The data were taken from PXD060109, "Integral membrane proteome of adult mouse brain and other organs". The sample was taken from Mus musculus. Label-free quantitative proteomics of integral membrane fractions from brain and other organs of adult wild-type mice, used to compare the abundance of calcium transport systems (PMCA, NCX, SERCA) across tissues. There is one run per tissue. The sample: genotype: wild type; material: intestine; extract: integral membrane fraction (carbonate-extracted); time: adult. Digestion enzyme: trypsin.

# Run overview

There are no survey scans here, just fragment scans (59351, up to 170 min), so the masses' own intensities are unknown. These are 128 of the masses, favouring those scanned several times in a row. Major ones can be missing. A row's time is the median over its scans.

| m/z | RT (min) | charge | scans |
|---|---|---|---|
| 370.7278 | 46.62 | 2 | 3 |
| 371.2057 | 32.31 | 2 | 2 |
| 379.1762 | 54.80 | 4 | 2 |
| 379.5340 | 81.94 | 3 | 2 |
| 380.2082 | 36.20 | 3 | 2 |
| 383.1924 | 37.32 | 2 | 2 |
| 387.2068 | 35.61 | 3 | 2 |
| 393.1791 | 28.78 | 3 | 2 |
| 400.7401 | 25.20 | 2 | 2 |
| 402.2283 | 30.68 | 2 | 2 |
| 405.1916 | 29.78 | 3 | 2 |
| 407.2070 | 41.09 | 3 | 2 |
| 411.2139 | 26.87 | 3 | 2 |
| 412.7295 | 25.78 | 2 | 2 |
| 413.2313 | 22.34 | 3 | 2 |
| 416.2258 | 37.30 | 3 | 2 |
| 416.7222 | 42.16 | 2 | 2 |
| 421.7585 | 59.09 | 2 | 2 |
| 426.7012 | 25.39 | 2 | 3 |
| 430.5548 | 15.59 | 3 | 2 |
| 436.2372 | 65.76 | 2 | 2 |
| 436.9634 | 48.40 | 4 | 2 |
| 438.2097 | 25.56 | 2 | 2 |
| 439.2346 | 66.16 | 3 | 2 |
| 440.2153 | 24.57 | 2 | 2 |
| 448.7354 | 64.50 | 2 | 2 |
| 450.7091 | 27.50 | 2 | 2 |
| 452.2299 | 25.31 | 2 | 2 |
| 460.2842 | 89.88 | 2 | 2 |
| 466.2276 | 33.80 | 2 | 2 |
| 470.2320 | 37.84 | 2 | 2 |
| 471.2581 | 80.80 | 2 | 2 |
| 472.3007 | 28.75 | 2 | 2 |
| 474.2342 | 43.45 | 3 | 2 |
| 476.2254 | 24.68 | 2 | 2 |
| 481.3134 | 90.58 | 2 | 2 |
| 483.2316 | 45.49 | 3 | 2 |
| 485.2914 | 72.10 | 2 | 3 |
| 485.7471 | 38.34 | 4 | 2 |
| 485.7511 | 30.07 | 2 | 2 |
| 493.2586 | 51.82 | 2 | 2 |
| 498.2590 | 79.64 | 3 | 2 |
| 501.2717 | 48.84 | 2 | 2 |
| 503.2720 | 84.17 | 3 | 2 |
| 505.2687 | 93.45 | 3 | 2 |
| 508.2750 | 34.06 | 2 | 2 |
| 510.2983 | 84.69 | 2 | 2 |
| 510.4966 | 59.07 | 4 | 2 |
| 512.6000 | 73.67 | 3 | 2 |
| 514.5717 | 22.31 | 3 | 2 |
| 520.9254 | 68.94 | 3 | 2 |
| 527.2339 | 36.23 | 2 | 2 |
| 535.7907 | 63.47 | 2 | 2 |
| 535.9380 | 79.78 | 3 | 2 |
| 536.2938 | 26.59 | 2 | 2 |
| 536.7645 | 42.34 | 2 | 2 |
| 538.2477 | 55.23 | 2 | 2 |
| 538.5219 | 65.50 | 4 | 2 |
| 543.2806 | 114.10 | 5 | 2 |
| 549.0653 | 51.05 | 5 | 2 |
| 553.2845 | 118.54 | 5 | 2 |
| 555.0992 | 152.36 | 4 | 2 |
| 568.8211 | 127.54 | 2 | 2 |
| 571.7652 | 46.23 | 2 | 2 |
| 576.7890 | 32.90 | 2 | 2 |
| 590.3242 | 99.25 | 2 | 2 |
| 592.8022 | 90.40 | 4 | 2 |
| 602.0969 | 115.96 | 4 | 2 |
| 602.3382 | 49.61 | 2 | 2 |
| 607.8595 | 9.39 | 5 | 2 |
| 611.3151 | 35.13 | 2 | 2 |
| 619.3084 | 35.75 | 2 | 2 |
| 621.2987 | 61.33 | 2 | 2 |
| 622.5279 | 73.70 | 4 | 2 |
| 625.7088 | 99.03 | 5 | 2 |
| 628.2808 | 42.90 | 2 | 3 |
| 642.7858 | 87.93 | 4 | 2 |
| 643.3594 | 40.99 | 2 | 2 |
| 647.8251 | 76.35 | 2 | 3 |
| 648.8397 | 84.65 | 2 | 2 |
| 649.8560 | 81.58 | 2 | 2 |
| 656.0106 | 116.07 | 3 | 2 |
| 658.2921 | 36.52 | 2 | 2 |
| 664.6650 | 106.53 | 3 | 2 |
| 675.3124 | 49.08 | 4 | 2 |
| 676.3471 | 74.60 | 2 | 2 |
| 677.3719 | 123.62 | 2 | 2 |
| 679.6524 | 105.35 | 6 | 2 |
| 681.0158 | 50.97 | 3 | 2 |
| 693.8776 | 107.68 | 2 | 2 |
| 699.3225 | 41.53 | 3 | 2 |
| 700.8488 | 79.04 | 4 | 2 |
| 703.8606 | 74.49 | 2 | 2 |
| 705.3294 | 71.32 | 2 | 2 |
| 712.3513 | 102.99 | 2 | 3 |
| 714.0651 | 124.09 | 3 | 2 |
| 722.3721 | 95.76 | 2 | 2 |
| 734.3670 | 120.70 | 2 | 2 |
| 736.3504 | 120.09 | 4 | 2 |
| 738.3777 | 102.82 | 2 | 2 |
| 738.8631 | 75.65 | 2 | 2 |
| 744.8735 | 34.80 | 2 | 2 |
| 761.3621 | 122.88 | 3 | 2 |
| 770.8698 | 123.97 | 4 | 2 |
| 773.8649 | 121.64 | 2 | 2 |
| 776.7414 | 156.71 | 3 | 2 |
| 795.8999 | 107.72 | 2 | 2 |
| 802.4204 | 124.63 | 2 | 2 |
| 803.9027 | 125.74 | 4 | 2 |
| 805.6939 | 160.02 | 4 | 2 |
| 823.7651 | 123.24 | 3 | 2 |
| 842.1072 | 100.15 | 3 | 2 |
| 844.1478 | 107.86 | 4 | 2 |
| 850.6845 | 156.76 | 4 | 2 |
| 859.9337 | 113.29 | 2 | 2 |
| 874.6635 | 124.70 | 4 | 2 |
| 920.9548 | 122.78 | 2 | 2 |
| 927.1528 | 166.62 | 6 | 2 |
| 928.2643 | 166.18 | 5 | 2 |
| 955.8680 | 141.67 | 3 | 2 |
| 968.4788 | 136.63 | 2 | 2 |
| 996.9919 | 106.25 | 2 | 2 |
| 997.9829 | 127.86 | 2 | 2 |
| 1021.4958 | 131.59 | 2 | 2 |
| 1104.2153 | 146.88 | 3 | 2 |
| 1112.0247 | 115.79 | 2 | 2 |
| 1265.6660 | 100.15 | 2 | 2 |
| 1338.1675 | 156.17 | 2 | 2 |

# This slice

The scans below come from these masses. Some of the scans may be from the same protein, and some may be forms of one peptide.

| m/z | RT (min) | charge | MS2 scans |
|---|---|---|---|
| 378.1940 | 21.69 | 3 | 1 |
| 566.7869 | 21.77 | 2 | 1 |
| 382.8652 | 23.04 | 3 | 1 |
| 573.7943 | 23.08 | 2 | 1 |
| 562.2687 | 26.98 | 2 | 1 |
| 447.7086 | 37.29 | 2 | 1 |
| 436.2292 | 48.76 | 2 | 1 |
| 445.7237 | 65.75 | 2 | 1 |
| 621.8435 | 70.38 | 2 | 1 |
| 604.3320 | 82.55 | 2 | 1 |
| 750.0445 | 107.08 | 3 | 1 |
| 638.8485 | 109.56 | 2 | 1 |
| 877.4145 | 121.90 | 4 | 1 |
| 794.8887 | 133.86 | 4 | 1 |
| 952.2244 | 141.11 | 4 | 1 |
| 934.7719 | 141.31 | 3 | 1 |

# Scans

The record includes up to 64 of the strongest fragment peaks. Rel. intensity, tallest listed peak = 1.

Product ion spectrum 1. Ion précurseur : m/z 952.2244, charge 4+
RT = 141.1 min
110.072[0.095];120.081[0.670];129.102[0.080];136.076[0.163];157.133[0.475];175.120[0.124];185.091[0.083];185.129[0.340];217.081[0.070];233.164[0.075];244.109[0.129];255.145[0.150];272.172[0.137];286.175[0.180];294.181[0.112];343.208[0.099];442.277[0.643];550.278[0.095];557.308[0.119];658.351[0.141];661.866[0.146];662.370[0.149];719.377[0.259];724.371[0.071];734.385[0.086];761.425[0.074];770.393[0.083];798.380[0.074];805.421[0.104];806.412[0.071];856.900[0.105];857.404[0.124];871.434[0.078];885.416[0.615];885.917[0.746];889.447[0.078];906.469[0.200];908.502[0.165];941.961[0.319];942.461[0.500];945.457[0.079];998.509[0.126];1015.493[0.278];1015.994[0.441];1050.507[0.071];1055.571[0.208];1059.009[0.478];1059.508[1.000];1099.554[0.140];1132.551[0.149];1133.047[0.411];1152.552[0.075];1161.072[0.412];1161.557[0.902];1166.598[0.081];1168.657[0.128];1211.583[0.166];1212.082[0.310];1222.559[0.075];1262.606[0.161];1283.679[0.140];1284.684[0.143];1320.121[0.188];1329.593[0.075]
Ions assigned:
175.12	y1+
272.17	y2+
343.21	y3+
442.28	y4+
557.31	y5+
658.35	y6+
805.42	y7+
906.47	y8+
661.87	y11++
719.38	y12++
856.90	y14++
885.42	y15++
941.96	y16++
1015.49	y17++
1059.01	y18++
1132.55	y19++
1161.07	y20++
1211.58	y21++
185.13	b2+
286.18	b3+
761.43	b7+
908.50	b8+
1055.57	b9+
1168.66	b10+
1283.68	b11+
255.15	y2-NH3+
889.45	y8-NH3+
1050.51	y18-NH3++
1152.55	y20-NH3++
734.39	b13-H2O++
157.13	a2+
217.08	int. DT
110.07	Imm-H
120.08	Imm-F
662.37	y11++ isotope
857.40	y14++ isotope
885.92	y15++ isotope
942.46	y16++ isotope
1015.99	y17++ isotope
1059.51	y18++ isotope
1212.08	y21++ isotope
1284.68	b11+ isotope
Likeliest peptide: AITPLHQFFLDTTGFSFLGC[Carbamidomethyl]DDRFLTFTDVAPR (prob. 99%)
From: Diamine oxidase [copper-containing] (Aoc1, Q8JZQ5)

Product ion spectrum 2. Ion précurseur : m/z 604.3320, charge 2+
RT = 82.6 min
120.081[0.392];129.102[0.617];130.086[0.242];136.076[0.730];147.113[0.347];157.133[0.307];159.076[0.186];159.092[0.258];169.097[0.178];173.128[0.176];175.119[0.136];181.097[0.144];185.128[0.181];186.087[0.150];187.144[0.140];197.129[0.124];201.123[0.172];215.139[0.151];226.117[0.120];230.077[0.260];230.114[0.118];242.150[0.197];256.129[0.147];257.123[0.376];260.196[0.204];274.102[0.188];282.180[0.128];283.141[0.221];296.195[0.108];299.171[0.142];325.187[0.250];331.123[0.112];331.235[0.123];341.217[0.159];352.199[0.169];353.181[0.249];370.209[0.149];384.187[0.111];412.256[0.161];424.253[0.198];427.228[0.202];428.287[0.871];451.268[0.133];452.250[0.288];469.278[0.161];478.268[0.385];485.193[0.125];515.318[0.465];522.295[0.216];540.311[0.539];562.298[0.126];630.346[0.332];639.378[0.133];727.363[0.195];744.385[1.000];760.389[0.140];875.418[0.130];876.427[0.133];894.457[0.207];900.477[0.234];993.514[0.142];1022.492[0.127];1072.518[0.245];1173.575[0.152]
Ions assigned:
147.11	y1+
478.27	y4+
894.46	y8+
993.51	y9+
215.14	b2+
129.10	y1-H2O+
130.09	y1-NH3+
197.13	b2-H2O+
296.20	b3-H2O+
187.14	a2+
120.08	Imm-F
Likeliest peptide: ITVTSEVPFSK (prob. 80%)
From: Large ribosomal subunit protein eL22 (Rpl22, P67984), if the peptide is right

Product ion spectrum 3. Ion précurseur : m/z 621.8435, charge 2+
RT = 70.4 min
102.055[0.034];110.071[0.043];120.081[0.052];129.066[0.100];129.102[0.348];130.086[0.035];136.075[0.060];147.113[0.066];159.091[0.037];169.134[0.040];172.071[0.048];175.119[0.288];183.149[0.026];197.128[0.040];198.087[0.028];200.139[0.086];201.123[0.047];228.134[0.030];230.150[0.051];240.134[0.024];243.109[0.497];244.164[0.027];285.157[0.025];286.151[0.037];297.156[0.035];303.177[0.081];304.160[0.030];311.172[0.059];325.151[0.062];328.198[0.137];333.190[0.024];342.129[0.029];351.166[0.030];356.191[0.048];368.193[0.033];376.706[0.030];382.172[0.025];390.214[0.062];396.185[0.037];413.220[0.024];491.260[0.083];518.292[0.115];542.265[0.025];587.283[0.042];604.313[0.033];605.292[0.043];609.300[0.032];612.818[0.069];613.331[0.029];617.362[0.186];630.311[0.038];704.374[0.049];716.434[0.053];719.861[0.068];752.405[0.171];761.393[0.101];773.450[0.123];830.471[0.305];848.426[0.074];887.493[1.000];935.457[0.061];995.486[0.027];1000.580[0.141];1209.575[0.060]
Ions assigned:
175.12	y1+
304.16	y2+
518.29	y4+
617.36	y5+
716.43	y6+
773.45	y7+
830.47	y8+
887.49	y9+
1000.58	y10+
129.07	b2+
243.11	b3+
356.19	b4+
286.15	y2-H2O+
396.19	b5-NH3+
609.30	b8-NH3+
328.20	a4+
613.33	prec-NH3++
172.07	int. GN
200.14	int. NL-CO
201.12	int. VT
228.13	int. NL
285.16	int. GNL
102.06	Imm-E
Likeliest peptide: AGNLGGGVVTIER (prob. 99%)
From: Large ribosomal subunit protein eL22 (Rpl22, P67984)

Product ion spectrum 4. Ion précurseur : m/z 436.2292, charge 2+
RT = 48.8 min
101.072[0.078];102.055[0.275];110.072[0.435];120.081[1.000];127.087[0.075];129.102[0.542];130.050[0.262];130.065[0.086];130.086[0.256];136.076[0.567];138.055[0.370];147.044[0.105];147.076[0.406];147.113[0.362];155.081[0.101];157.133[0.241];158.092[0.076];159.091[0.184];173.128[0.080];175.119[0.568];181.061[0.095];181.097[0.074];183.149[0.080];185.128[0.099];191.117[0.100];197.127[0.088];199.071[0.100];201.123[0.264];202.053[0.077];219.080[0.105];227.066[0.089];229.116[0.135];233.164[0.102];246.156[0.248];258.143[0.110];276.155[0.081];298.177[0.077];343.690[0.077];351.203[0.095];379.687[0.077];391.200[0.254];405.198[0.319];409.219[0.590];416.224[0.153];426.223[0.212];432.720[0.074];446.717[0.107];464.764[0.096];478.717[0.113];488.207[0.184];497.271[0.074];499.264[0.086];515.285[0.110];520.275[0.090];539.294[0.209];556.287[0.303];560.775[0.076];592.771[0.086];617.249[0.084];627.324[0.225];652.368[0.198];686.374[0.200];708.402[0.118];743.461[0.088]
Ions assigned:
175.12	y1+
379.69	y6++
158.09	y1-NH3+
183.15	a2+
298.18	a3+
102.06	Imm-E
Likeliest peptide: IPDEELR (prob. 20%) / NPAAIEEK (prob. 10%)
More than one sequence is compatible with the scan.
From: Endophilin-A2 (Sh3gl1, Q62419) (or a close relative), if the peptide is right

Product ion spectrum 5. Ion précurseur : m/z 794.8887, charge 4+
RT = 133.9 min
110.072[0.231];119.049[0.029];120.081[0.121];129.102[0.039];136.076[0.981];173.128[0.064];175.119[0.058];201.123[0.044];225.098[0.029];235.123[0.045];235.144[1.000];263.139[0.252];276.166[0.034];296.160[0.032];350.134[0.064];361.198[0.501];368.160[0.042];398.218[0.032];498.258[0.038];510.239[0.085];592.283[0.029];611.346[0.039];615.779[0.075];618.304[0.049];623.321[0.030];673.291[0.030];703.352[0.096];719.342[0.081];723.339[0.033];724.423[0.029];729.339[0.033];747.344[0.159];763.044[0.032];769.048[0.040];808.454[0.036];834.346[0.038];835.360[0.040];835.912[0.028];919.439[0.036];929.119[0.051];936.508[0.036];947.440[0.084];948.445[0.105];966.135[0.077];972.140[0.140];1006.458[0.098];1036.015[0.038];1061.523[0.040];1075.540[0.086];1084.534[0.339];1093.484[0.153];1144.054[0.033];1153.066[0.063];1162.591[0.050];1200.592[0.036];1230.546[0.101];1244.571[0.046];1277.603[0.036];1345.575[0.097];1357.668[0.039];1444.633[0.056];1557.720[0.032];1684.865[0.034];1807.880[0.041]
Ions assigned:
175.12	y1+
361.20	y2+
703.35	y5+
919.44	y7+
1006.46	y8+
1093.48	y9+
1230.55	y10+
615.78	y10++
1345.58	y11+
673.29	y11++
1444.63	y12+
1557.72	y13+
835.91	y14++
1036.02	y18++
1084.53	y19++
1153.07	y20++
769.05	y20+++
929.12	y24+++
972.14	y25+++
263.14	b2+
948.45	y16-NH3++
1075.54	y19-H2O++
1144.05	y20-H2O++
1200.59	y21-H2O++
235.14	a2+
225.10	int. HS
350.13	int. EGY
368.16	int. GYF
398.22	int. FLH
498.26	int. PTGLE
110.07	Imm-H
120.08	Imm-F
136.08	Imm-Y
Likeliest peptide: YVEGYFLHPTGLEILVDHSSTDVQDWR (prob. 99%)
From: Diamine oxidase [copper-containing] (Aoc1, Q8JZQ5)

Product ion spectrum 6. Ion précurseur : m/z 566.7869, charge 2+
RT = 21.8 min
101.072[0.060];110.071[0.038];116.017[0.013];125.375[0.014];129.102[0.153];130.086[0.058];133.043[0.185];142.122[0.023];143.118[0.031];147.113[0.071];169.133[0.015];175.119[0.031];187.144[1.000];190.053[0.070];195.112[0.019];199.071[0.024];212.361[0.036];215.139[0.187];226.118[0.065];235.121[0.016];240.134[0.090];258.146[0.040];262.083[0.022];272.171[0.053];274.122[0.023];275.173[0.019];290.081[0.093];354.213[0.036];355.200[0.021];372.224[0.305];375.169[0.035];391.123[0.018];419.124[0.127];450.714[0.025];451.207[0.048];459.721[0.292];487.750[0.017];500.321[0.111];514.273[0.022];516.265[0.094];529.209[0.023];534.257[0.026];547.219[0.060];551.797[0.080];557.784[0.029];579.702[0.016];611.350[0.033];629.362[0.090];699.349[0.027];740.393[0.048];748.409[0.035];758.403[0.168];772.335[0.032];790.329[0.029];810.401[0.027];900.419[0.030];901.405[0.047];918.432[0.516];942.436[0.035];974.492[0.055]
Ions assigned:
147.11	y1+
275.17	y2+
372.22	y3+
500.32	y4+
629.36	y5+
758.40	y6+
918.43	y7+
459.72	y7++
516.27	y8++
215.14	b2+
375.17	b3+
129.10	y1-H2O+
130.09	y1-NH3+
258.15	y2-NH3+
354.21	y3-H2O+
355.20	y3-NH3+
611.35	y5-H2O+
740.39	y6-H2O+
900.42	y7-H2O+
901.41	y7-NH3+
450.71	y7-H2O++
451.21	y7-NH3++
187.14	a2+
557.78	prec-H2O++
226.12	int. PQ
262.08	int. C[Carbamidomethyl]E-CO
274.12	int. LC[Carbamidomethyl]
290.08	int. C[Carbamidomethyl]E
419.12	int. C[Carbamidomethyl]EE
547.22	int. C[Carbamidomethyl]EEK
101.07	Imm-Q
133.04	Imm-C(cam)
Likeliest peptide: TLC[Carbamidomethyl]EEKPQK (prob. 99%)
From: Ly6/PLAUR domain-containing protein 8 (Lypd8, Q9D7S0)

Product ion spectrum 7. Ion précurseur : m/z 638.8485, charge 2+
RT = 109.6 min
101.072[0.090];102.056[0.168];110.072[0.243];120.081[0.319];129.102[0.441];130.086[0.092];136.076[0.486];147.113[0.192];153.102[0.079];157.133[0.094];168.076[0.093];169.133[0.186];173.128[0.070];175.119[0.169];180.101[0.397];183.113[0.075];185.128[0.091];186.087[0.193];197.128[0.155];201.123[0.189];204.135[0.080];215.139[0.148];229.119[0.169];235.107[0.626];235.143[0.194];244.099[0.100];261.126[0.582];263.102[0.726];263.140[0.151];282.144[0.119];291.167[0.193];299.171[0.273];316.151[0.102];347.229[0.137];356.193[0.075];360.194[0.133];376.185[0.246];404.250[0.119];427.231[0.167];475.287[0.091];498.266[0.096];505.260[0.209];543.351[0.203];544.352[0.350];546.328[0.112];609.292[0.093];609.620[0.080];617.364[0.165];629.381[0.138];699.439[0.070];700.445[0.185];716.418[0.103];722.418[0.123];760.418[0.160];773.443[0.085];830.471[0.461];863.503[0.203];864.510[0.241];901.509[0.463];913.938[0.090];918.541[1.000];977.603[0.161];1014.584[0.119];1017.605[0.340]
Ions assigned: nothing assigned
Likeliest peptide: unidentified

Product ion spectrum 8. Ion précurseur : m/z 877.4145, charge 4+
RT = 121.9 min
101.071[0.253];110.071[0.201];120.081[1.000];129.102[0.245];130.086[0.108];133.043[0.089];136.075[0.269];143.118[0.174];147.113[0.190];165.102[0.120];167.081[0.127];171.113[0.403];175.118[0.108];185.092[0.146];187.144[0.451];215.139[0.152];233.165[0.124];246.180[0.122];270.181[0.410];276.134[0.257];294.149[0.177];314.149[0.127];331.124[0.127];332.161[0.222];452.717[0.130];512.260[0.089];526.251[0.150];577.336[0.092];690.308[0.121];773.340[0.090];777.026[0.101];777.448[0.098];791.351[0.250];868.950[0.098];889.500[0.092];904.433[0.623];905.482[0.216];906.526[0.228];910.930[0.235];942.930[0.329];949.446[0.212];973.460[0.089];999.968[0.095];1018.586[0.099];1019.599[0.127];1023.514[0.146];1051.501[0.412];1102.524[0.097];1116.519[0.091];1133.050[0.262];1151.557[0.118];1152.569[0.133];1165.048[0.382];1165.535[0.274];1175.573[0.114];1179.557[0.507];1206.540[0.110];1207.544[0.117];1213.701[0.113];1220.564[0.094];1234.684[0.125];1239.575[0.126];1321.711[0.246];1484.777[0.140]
Ions assigned: nothing assigned
Likeliest peptide: no reliable match

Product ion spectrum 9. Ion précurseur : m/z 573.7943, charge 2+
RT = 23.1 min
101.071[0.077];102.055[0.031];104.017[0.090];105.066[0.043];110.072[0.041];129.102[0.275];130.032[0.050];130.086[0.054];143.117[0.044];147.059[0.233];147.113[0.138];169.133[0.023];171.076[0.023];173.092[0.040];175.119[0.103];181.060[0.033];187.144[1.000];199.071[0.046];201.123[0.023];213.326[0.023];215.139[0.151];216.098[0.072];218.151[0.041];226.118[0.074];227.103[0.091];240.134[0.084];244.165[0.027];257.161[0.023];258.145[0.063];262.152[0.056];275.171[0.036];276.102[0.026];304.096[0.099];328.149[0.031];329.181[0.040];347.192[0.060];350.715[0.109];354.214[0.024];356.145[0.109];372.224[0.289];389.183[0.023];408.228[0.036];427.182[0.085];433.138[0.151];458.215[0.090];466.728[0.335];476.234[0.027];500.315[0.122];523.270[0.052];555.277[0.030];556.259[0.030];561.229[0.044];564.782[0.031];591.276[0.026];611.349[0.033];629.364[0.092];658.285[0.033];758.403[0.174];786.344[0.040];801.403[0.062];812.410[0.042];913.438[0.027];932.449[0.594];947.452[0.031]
Relative to scan 6, this peptide measures about 14.01 Da heavier. The peaks in common include scan 6's b2+, y1+, y2+, y3+, y4+, y5+ and y6+. Shifted by that mass, divided by the ion's charge: scan 6's b3+ to 389.18, y7+ to 932.45, y7++ to 466.73, y8++ to 523.27.
Ions assigned:
147.11	y1+
275.17	y2+
372.22	y3+
500.32	y4+
629.36	y5+
758.40	y6+
932.45	y7+
466.73	y7++
523.27	y8++
215.14	b2+
389.18	b3+
129.10	y1-H2O+
130.09	y1-NH3+
257.16	y2-H2O+
258.15	y2-NH3+
354.21	y3-H2O+
611.35	y5-H2O+
458.22	y7-NH3++
187.14	a2+
226.12	int. PQ
276.10	int. C[Propionamide]E-CO
304.10	int. C[Propionamide]E
433.14	int. C[Propionamide]EE
561.23	int. C[Propionamide]EEK
101.07	Imm-Q
102.06	Imm-E
Likeliest peptide: TLC[Propionamide]EEKPQK (prob. 90%)
From: Ly6/PLAUR domain-containing protein 8 (Lypd8, Q9D7S0)

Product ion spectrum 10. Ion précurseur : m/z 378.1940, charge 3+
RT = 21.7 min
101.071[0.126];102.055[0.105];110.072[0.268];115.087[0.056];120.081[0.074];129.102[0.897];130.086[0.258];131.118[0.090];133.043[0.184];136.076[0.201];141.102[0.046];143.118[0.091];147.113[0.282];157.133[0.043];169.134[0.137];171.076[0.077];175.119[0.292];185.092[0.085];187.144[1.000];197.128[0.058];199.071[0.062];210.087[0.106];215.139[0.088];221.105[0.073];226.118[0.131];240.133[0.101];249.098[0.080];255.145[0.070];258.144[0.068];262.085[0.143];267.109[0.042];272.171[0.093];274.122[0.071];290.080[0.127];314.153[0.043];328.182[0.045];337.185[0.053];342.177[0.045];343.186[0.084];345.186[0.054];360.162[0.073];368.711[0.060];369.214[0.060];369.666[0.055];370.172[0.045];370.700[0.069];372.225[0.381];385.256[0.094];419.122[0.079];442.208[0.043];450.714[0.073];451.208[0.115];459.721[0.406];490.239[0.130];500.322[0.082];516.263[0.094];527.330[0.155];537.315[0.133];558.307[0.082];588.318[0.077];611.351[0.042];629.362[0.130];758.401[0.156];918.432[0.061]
Same neutral mass as scan 6, at another charge and at about the same time. Shared peaks include that scan's y1+, y3+, y4+, y5+, y6+, y7+, y7++ and y8++.
Ions assigned:
147.11	y1+
372.23	y3+
500.32	y4+
629.36	y5+
758.40	y6+
918.43	y7+
459.72	y7++
516.26	y8++
215.14	b2+
129.10	y1-H2O+
130.09	y1-NH3+
258.14	y2-NH3+
611.35	y5-H2O+
370.70	y6-H2O++
450.71	y7-H2O++
451.21	y7-NH3++
197.13	b2-H2O+
187.14	a2+
419.12	int. C[Carbamidomethyl]EE
101.07	Imm-Q
102.06	Imm-E
133.04	Imm-C(cam)
Likeliest peptide: TLC[Carbamidomethyl]EEKPQK (prob. 99%)
From: Ly6/PLAUR domain-containing protein 8 (Lypd8, Q9D7S0)

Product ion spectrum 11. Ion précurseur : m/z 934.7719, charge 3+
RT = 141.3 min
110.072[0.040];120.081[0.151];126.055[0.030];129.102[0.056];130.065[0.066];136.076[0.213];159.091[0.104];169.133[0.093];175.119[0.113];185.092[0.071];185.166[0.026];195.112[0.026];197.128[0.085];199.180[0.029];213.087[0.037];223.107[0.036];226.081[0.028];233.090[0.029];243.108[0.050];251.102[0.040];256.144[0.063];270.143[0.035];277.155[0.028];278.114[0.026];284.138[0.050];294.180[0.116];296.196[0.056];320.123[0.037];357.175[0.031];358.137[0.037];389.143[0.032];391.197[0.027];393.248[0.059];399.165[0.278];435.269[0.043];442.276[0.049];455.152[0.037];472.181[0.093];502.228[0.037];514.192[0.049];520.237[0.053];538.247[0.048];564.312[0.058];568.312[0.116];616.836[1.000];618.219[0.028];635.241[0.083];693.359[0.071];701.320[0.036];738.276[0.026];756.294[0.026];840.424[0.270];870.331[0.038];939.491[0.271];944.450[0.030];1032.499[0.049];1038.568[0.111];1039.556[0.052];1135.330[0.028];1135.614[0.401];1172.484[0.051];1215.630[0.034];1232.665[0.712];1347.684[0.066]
Ions assigned:
175.12	y1+
435.27	y3+
564.31	y4+
693.36	y5+
840.42	y6+
939.49	y7+
1038.57	y8+
1135.61	y9+
568.31	y9++
1232.67	y10+
616.84	y10++
1347.68	y11+
251.10	b2+
538.25	b5+
701.32	b6+
1172.48	b10+
1215.63	y10-NH3+
233.09	b2-H2O+
320.12	b3-H2O+
520.24	b5-H2O+
223.11	a2+
169.13	int. PV-CO
185.09	int. DP-CO
195.11	int. PP
197.13	int. PV
213.09	int. DP
243.11	int. NQ
256.14	int. PW-CO
277.16	int. LY
278.11	int. YN
284.14	int. PW
294.18	int. PPV
296.20	int. PVV
358.14	int. QND
391.20	int. LYN
393.25	int. PPVV
399.17	int. DPW
472.18	int. NQND
514.19	int. DPWD
120.08	Imm-F
136.08	Imm-Y
159.09	Imm-W
Likeliest peptide: YSSSLYNQNDPWDPPVVFEEFLR (prob. 99%)
From: Diamine oxidase [copper-containing] (Aoc1, Q8JZQ5)

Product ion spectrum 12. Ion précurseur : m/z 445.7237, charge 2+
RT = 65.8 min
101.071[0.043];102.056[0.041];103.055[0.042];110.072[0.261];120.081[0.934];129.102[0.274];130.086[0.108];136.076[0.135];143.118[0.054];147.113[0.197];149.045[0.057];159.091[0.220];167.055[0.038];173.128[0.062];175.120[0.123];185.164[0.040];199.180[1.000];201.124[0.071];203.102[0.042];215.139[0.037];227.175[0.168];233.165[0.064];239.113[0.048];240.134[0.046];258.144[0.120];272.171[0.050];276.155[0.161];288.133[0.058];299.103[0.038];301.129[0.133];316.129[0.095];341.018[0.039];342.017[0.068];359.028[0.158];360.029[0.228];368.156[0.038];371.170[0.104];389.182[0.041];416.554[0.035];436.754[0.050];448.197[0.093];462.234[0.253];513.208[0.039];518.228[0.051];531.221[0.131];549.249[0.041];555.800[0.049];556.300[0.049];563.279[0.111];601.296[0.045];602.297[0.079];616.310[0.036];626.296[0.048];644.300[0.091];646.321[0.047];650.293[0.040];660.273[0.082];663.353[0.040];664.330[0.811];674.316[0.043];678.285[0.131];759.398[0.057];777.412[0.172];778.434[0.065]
Ions assigned: nothing assigned
Likeliest peptide: unidentified

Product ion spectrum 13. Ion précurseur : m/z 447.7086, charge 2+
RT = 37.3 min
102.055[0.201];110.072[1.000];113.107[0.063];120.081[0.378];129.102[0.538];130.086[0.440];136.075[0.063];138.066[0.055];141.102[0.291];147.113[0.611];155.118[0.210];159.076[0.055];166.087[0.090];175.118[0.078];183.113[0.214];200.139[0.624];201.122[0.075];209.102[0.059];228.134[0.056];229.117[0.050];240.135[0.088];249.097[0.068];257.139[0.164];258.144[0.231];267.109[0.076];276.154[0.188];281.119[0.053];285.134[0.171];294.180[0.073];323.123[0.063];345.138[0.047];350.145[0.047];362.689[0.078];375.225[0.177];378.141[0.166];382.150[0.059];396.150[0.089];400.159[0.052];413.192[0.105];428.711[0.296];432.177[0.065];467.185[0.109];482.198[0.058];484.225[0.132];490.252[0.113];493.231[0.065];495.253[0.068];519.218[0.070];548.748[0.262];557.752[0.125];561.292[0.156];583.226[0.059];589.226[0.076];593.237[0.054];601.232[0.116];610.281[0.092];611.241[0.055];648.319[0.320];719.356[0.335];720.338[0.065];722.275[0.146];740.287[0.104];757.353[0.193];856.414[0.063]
Ions assigned:
147.11	y1+
294.18	y2+
495.25	y4+
610.28	y5+
757.35	y6+
285.13	b2+
400.16	b3+
601.23	b5+
129.10	y1-H2O+
130.09	y1-NH3+
382.15	b3-H2O+
583.23	b5-H2O+
257.14	a2+
110.07	Imm-H
120.08	Imm-F
Likeliest peptide: HFDSNFK (prob. 99%)
From: Diamine oxidase [copper-containing] (Aoc1, Q8JZQ5)

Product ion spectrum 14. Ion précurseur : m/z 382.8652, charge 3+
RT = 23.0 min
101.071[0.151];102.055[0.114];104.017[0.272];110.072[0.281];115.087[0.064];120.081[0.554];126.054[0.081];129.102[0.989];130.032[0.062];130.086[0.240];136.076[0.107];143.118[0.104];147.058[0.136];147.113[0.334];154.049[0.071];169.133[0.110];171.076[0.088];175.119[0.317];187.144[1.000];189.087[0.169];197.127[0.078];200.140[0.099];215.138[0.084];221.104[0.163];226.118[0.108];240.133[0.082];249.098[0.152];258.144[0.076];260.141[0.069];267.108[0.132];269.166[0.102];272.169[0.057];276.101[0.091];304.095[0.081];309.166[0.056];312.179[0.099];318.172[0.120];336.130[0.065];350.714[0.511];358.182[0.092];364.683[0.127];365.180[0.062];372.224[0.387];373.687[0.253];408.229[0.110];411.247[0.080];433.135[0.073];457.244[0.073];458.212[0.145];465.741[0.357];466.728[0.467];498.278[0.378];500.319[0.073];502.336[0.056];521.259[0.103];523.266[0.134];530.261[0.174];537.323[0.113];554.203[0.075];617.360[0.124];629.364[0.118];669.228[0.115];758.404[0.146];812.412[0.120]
Same neutral mass as scan 9, at another charge and at about the same time. Shared peaks include scan 9's b2+, y1+, y3+, y4+, y5+, y6+, y7++ and y8++.
Ions assigned:
147.11	y1+
372.22	y3+
500.32	y4+
629.36	y5+
758.40	y6+
466.73	y7++
523.27	y8++
215.14	b2+
129.10	y1-H2O+
130.09	y1-NH3+
258.14	y2-NH3+
458.21	y7-NH3++
197.13	b2-H2O+
187.14	a2+
101.07	Imm-Q
102.06	Imm-E
Likeliest peptide: TLC[Propionamide]EEKPQK (prob. 90%)
From: Ly6/PLAUR domain-containing protein 8 (Lypd8, Q9D7S0)

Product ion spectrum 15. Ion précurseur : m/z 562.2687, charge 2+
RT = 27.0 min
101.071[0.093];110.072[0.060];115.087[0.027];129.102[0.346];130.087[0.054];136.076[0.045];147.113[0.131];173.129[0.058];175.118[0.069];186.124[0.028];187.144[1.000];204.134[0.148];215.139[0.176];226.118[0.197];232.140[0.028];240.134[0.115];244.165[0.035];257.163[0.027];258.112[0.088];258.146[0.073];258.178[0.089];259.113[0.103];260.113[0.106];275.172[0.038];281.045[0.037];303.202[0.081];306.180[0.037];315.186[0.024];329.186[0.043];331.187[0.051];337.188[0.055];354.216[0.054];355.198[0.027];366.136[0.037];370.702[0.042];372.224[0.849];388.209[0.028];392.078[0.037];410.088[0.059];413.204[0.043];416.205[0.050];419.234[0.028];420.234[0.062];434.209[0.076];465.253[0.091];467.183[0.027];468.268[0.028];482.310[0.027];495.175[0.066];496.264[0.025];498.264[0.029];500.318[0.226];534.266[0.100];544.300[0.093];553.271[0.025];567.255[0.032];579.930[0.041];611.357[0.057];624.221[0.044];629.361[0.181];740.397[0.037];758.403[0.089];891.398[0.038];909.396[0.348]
Against scan 6, the neutral mass is about 9.04 Da lighter. Shared peaks include that scan's b2+, y1+, y2+, y3+, y4+, y5+ and y6+. Moved by the same mass: that scan's b3+ to 366.14, y7+ to 909.40.
Ions assigned:
147.11	y1+
275.17	y2+
372.22	y3+
500.32	y4+
629.36	y5+
315.19	y5++
758.40	y6+
909.40	y7+
215.14	b2+
366.14	b3+
495.18	b4+
624.22	b5+
129.10	y1-H2O+
130.09	y1-NH3+
257.16	y2-H2O+
258.15	y2-NH3+
354.22	y3-H2O+
355.20	y3-NH3+
482.31	y4-H2O+
306.18	y5-H2O++
740.40	y6-H2O+
370.70	y6-H2O++
187.14	a2+
467.18	a4+
226.12	int. PQ
281.05	int. C[Trioxidation]E
392.08	int. C[Trioxidation]EE-H2O
410.09	int. C[Trioxidation]EE
101.07	Imm-Q
Likeliest peptide: TLC[Trioxidation]EEKPQK (prob. 90%)
From: Ly6/PLAUR domain-containing protein 8 (Lypd8, Q9D7S0)

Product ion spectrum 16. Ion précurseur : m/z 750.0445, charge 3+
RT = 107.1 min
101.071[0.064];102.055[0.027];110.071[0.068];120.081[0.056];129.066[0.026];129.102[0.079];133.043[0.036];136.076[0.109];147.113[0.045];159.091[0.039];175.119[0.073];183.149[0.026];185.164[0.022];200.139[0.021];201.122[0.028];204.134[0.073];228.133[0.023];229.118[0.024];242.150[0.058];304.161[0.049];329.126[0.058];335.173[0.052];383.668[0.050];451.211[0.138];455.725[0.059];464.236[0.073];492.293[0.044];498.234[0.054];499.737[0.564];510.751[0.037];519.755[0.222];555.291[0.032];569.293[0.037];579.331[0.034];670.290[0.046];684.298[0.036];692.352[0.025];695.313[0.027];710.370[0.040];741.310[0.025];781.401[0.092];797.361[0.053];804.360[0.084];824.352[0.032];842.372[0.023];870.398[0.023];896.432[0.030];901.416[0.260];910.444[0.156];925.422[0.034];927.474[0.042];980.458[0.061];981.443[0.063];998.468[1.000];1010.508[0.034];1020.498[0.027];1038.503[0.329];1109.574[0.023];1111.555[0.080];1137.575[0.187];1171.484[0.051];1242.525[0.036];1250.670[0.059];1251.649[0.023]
Ions assigned:
175.12	y1+
304.16	y2+
804.36	y6+
901.42	y7+
451.21	y7++
998.47	y8+
499.74	y8++
1111.56	y9+
242.15	b2+
492.29	b4+
710.37	b6+
781.40	b7+
910.44	b8+
455.73	b8++
1038.50	b9+
519.76	b9++
1137.58	b10+
569.29	b10++
980.46	y8-H2O+
981.44	y8-NH3+
870.40	y15-NH3++
692.35	b6-H2O+
1020.50	b9-H2O+
510.75	b9-H2O++
1010.51	a9+
1109.57	a10+
200.14	int. QV-CO
228.13	int. QV
695.31	int. PPGWQE
101.07	Imm-Q
102.06	Imm-E
110.07	Imm-H
159.09	Imm-W
Likeliest peptide: LQIHSMAEQVLPPGWQEER (prob. 99%)
From: Diamine oxidase [copper-containing] (Aoc1, Q8JZQ5)
Probably mixed in: C[Carbamidomethyl]PAGEDWWYMGK (2+), giving y1+ 147.11, y2+ 204.13, b3+ 329.13, y3+ 335.17, y4+ 498.23, y9+ 1171.48, y10+ 1242.53

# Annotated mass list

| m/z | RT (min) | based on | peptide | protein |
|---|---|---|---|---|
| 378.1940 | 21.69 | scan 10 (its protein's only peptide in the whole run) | TLC[Carbamidomethyl]EEKPQK | Lypd8 (rests on one peptide) |
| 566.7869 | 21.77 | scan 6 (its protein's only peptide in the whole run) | TLC[Carbamidomethyl]EEKPQK | Lypd8 (rests on one peptide) |
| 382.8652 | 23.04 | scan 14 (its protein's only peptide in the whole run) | TLC[Propionamide]EEKPQK | Lypd8 (rests on one peptide) |
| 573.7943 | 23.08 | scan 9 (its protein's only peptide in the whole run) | TLC[Propionamide]EEKPQK | Lypd8 (rests on one peptide) |
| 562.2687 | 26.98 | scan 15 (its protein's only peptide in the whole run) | TLC[Trioxidation]EEKPQK | Lypd8 (rests on one peptide) |
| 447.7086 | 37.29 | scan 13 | HFDSNFK | Aoc1 |
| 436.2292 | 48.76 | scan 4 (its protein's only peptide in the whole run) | IPDEELR (only a guess) | Sh3gl1 (or a close relative), if the peptide is right (rests on one peptide) |
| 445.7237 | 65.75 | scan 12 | unlabelled | - |
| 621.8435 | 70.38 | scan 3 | AGNLGGGVVTIER | Rpl22 |
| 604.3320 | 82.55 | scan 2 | ITVTSEVPFSK (uncertain) | Rpl22, if the peptide is right |
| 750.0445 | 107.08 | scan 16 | LQIHSMAEQVLPPGWQEER | Aoc1 |
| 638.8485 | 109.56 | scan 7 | unlabelled | - |
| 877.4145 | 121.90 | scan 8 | unlabelled | - |
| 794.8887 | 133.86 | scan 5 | YVEGYFLHPTGLEILVDHSSTDVQDWR | Aoc1 |
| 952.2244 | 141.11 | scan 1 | AITPLHQFFLDTTGFSFLGC[Carbamidomethyl]DDRFLTFTDVAPR | Aoc1 |
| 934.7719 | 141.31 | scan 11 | YSSSLYNQNDPWDPPVVFEEFLR | Aoc1 |

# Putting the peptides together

- Scans 1, 5, 11, 13 and 16: 5 peptides of Diamine oxidase [copper-containing] (Aoc1, Q8JZQ5). These scans cover residues 158-190, 206-232, 430-436, 595-613 and 633-655 of its 751 residues.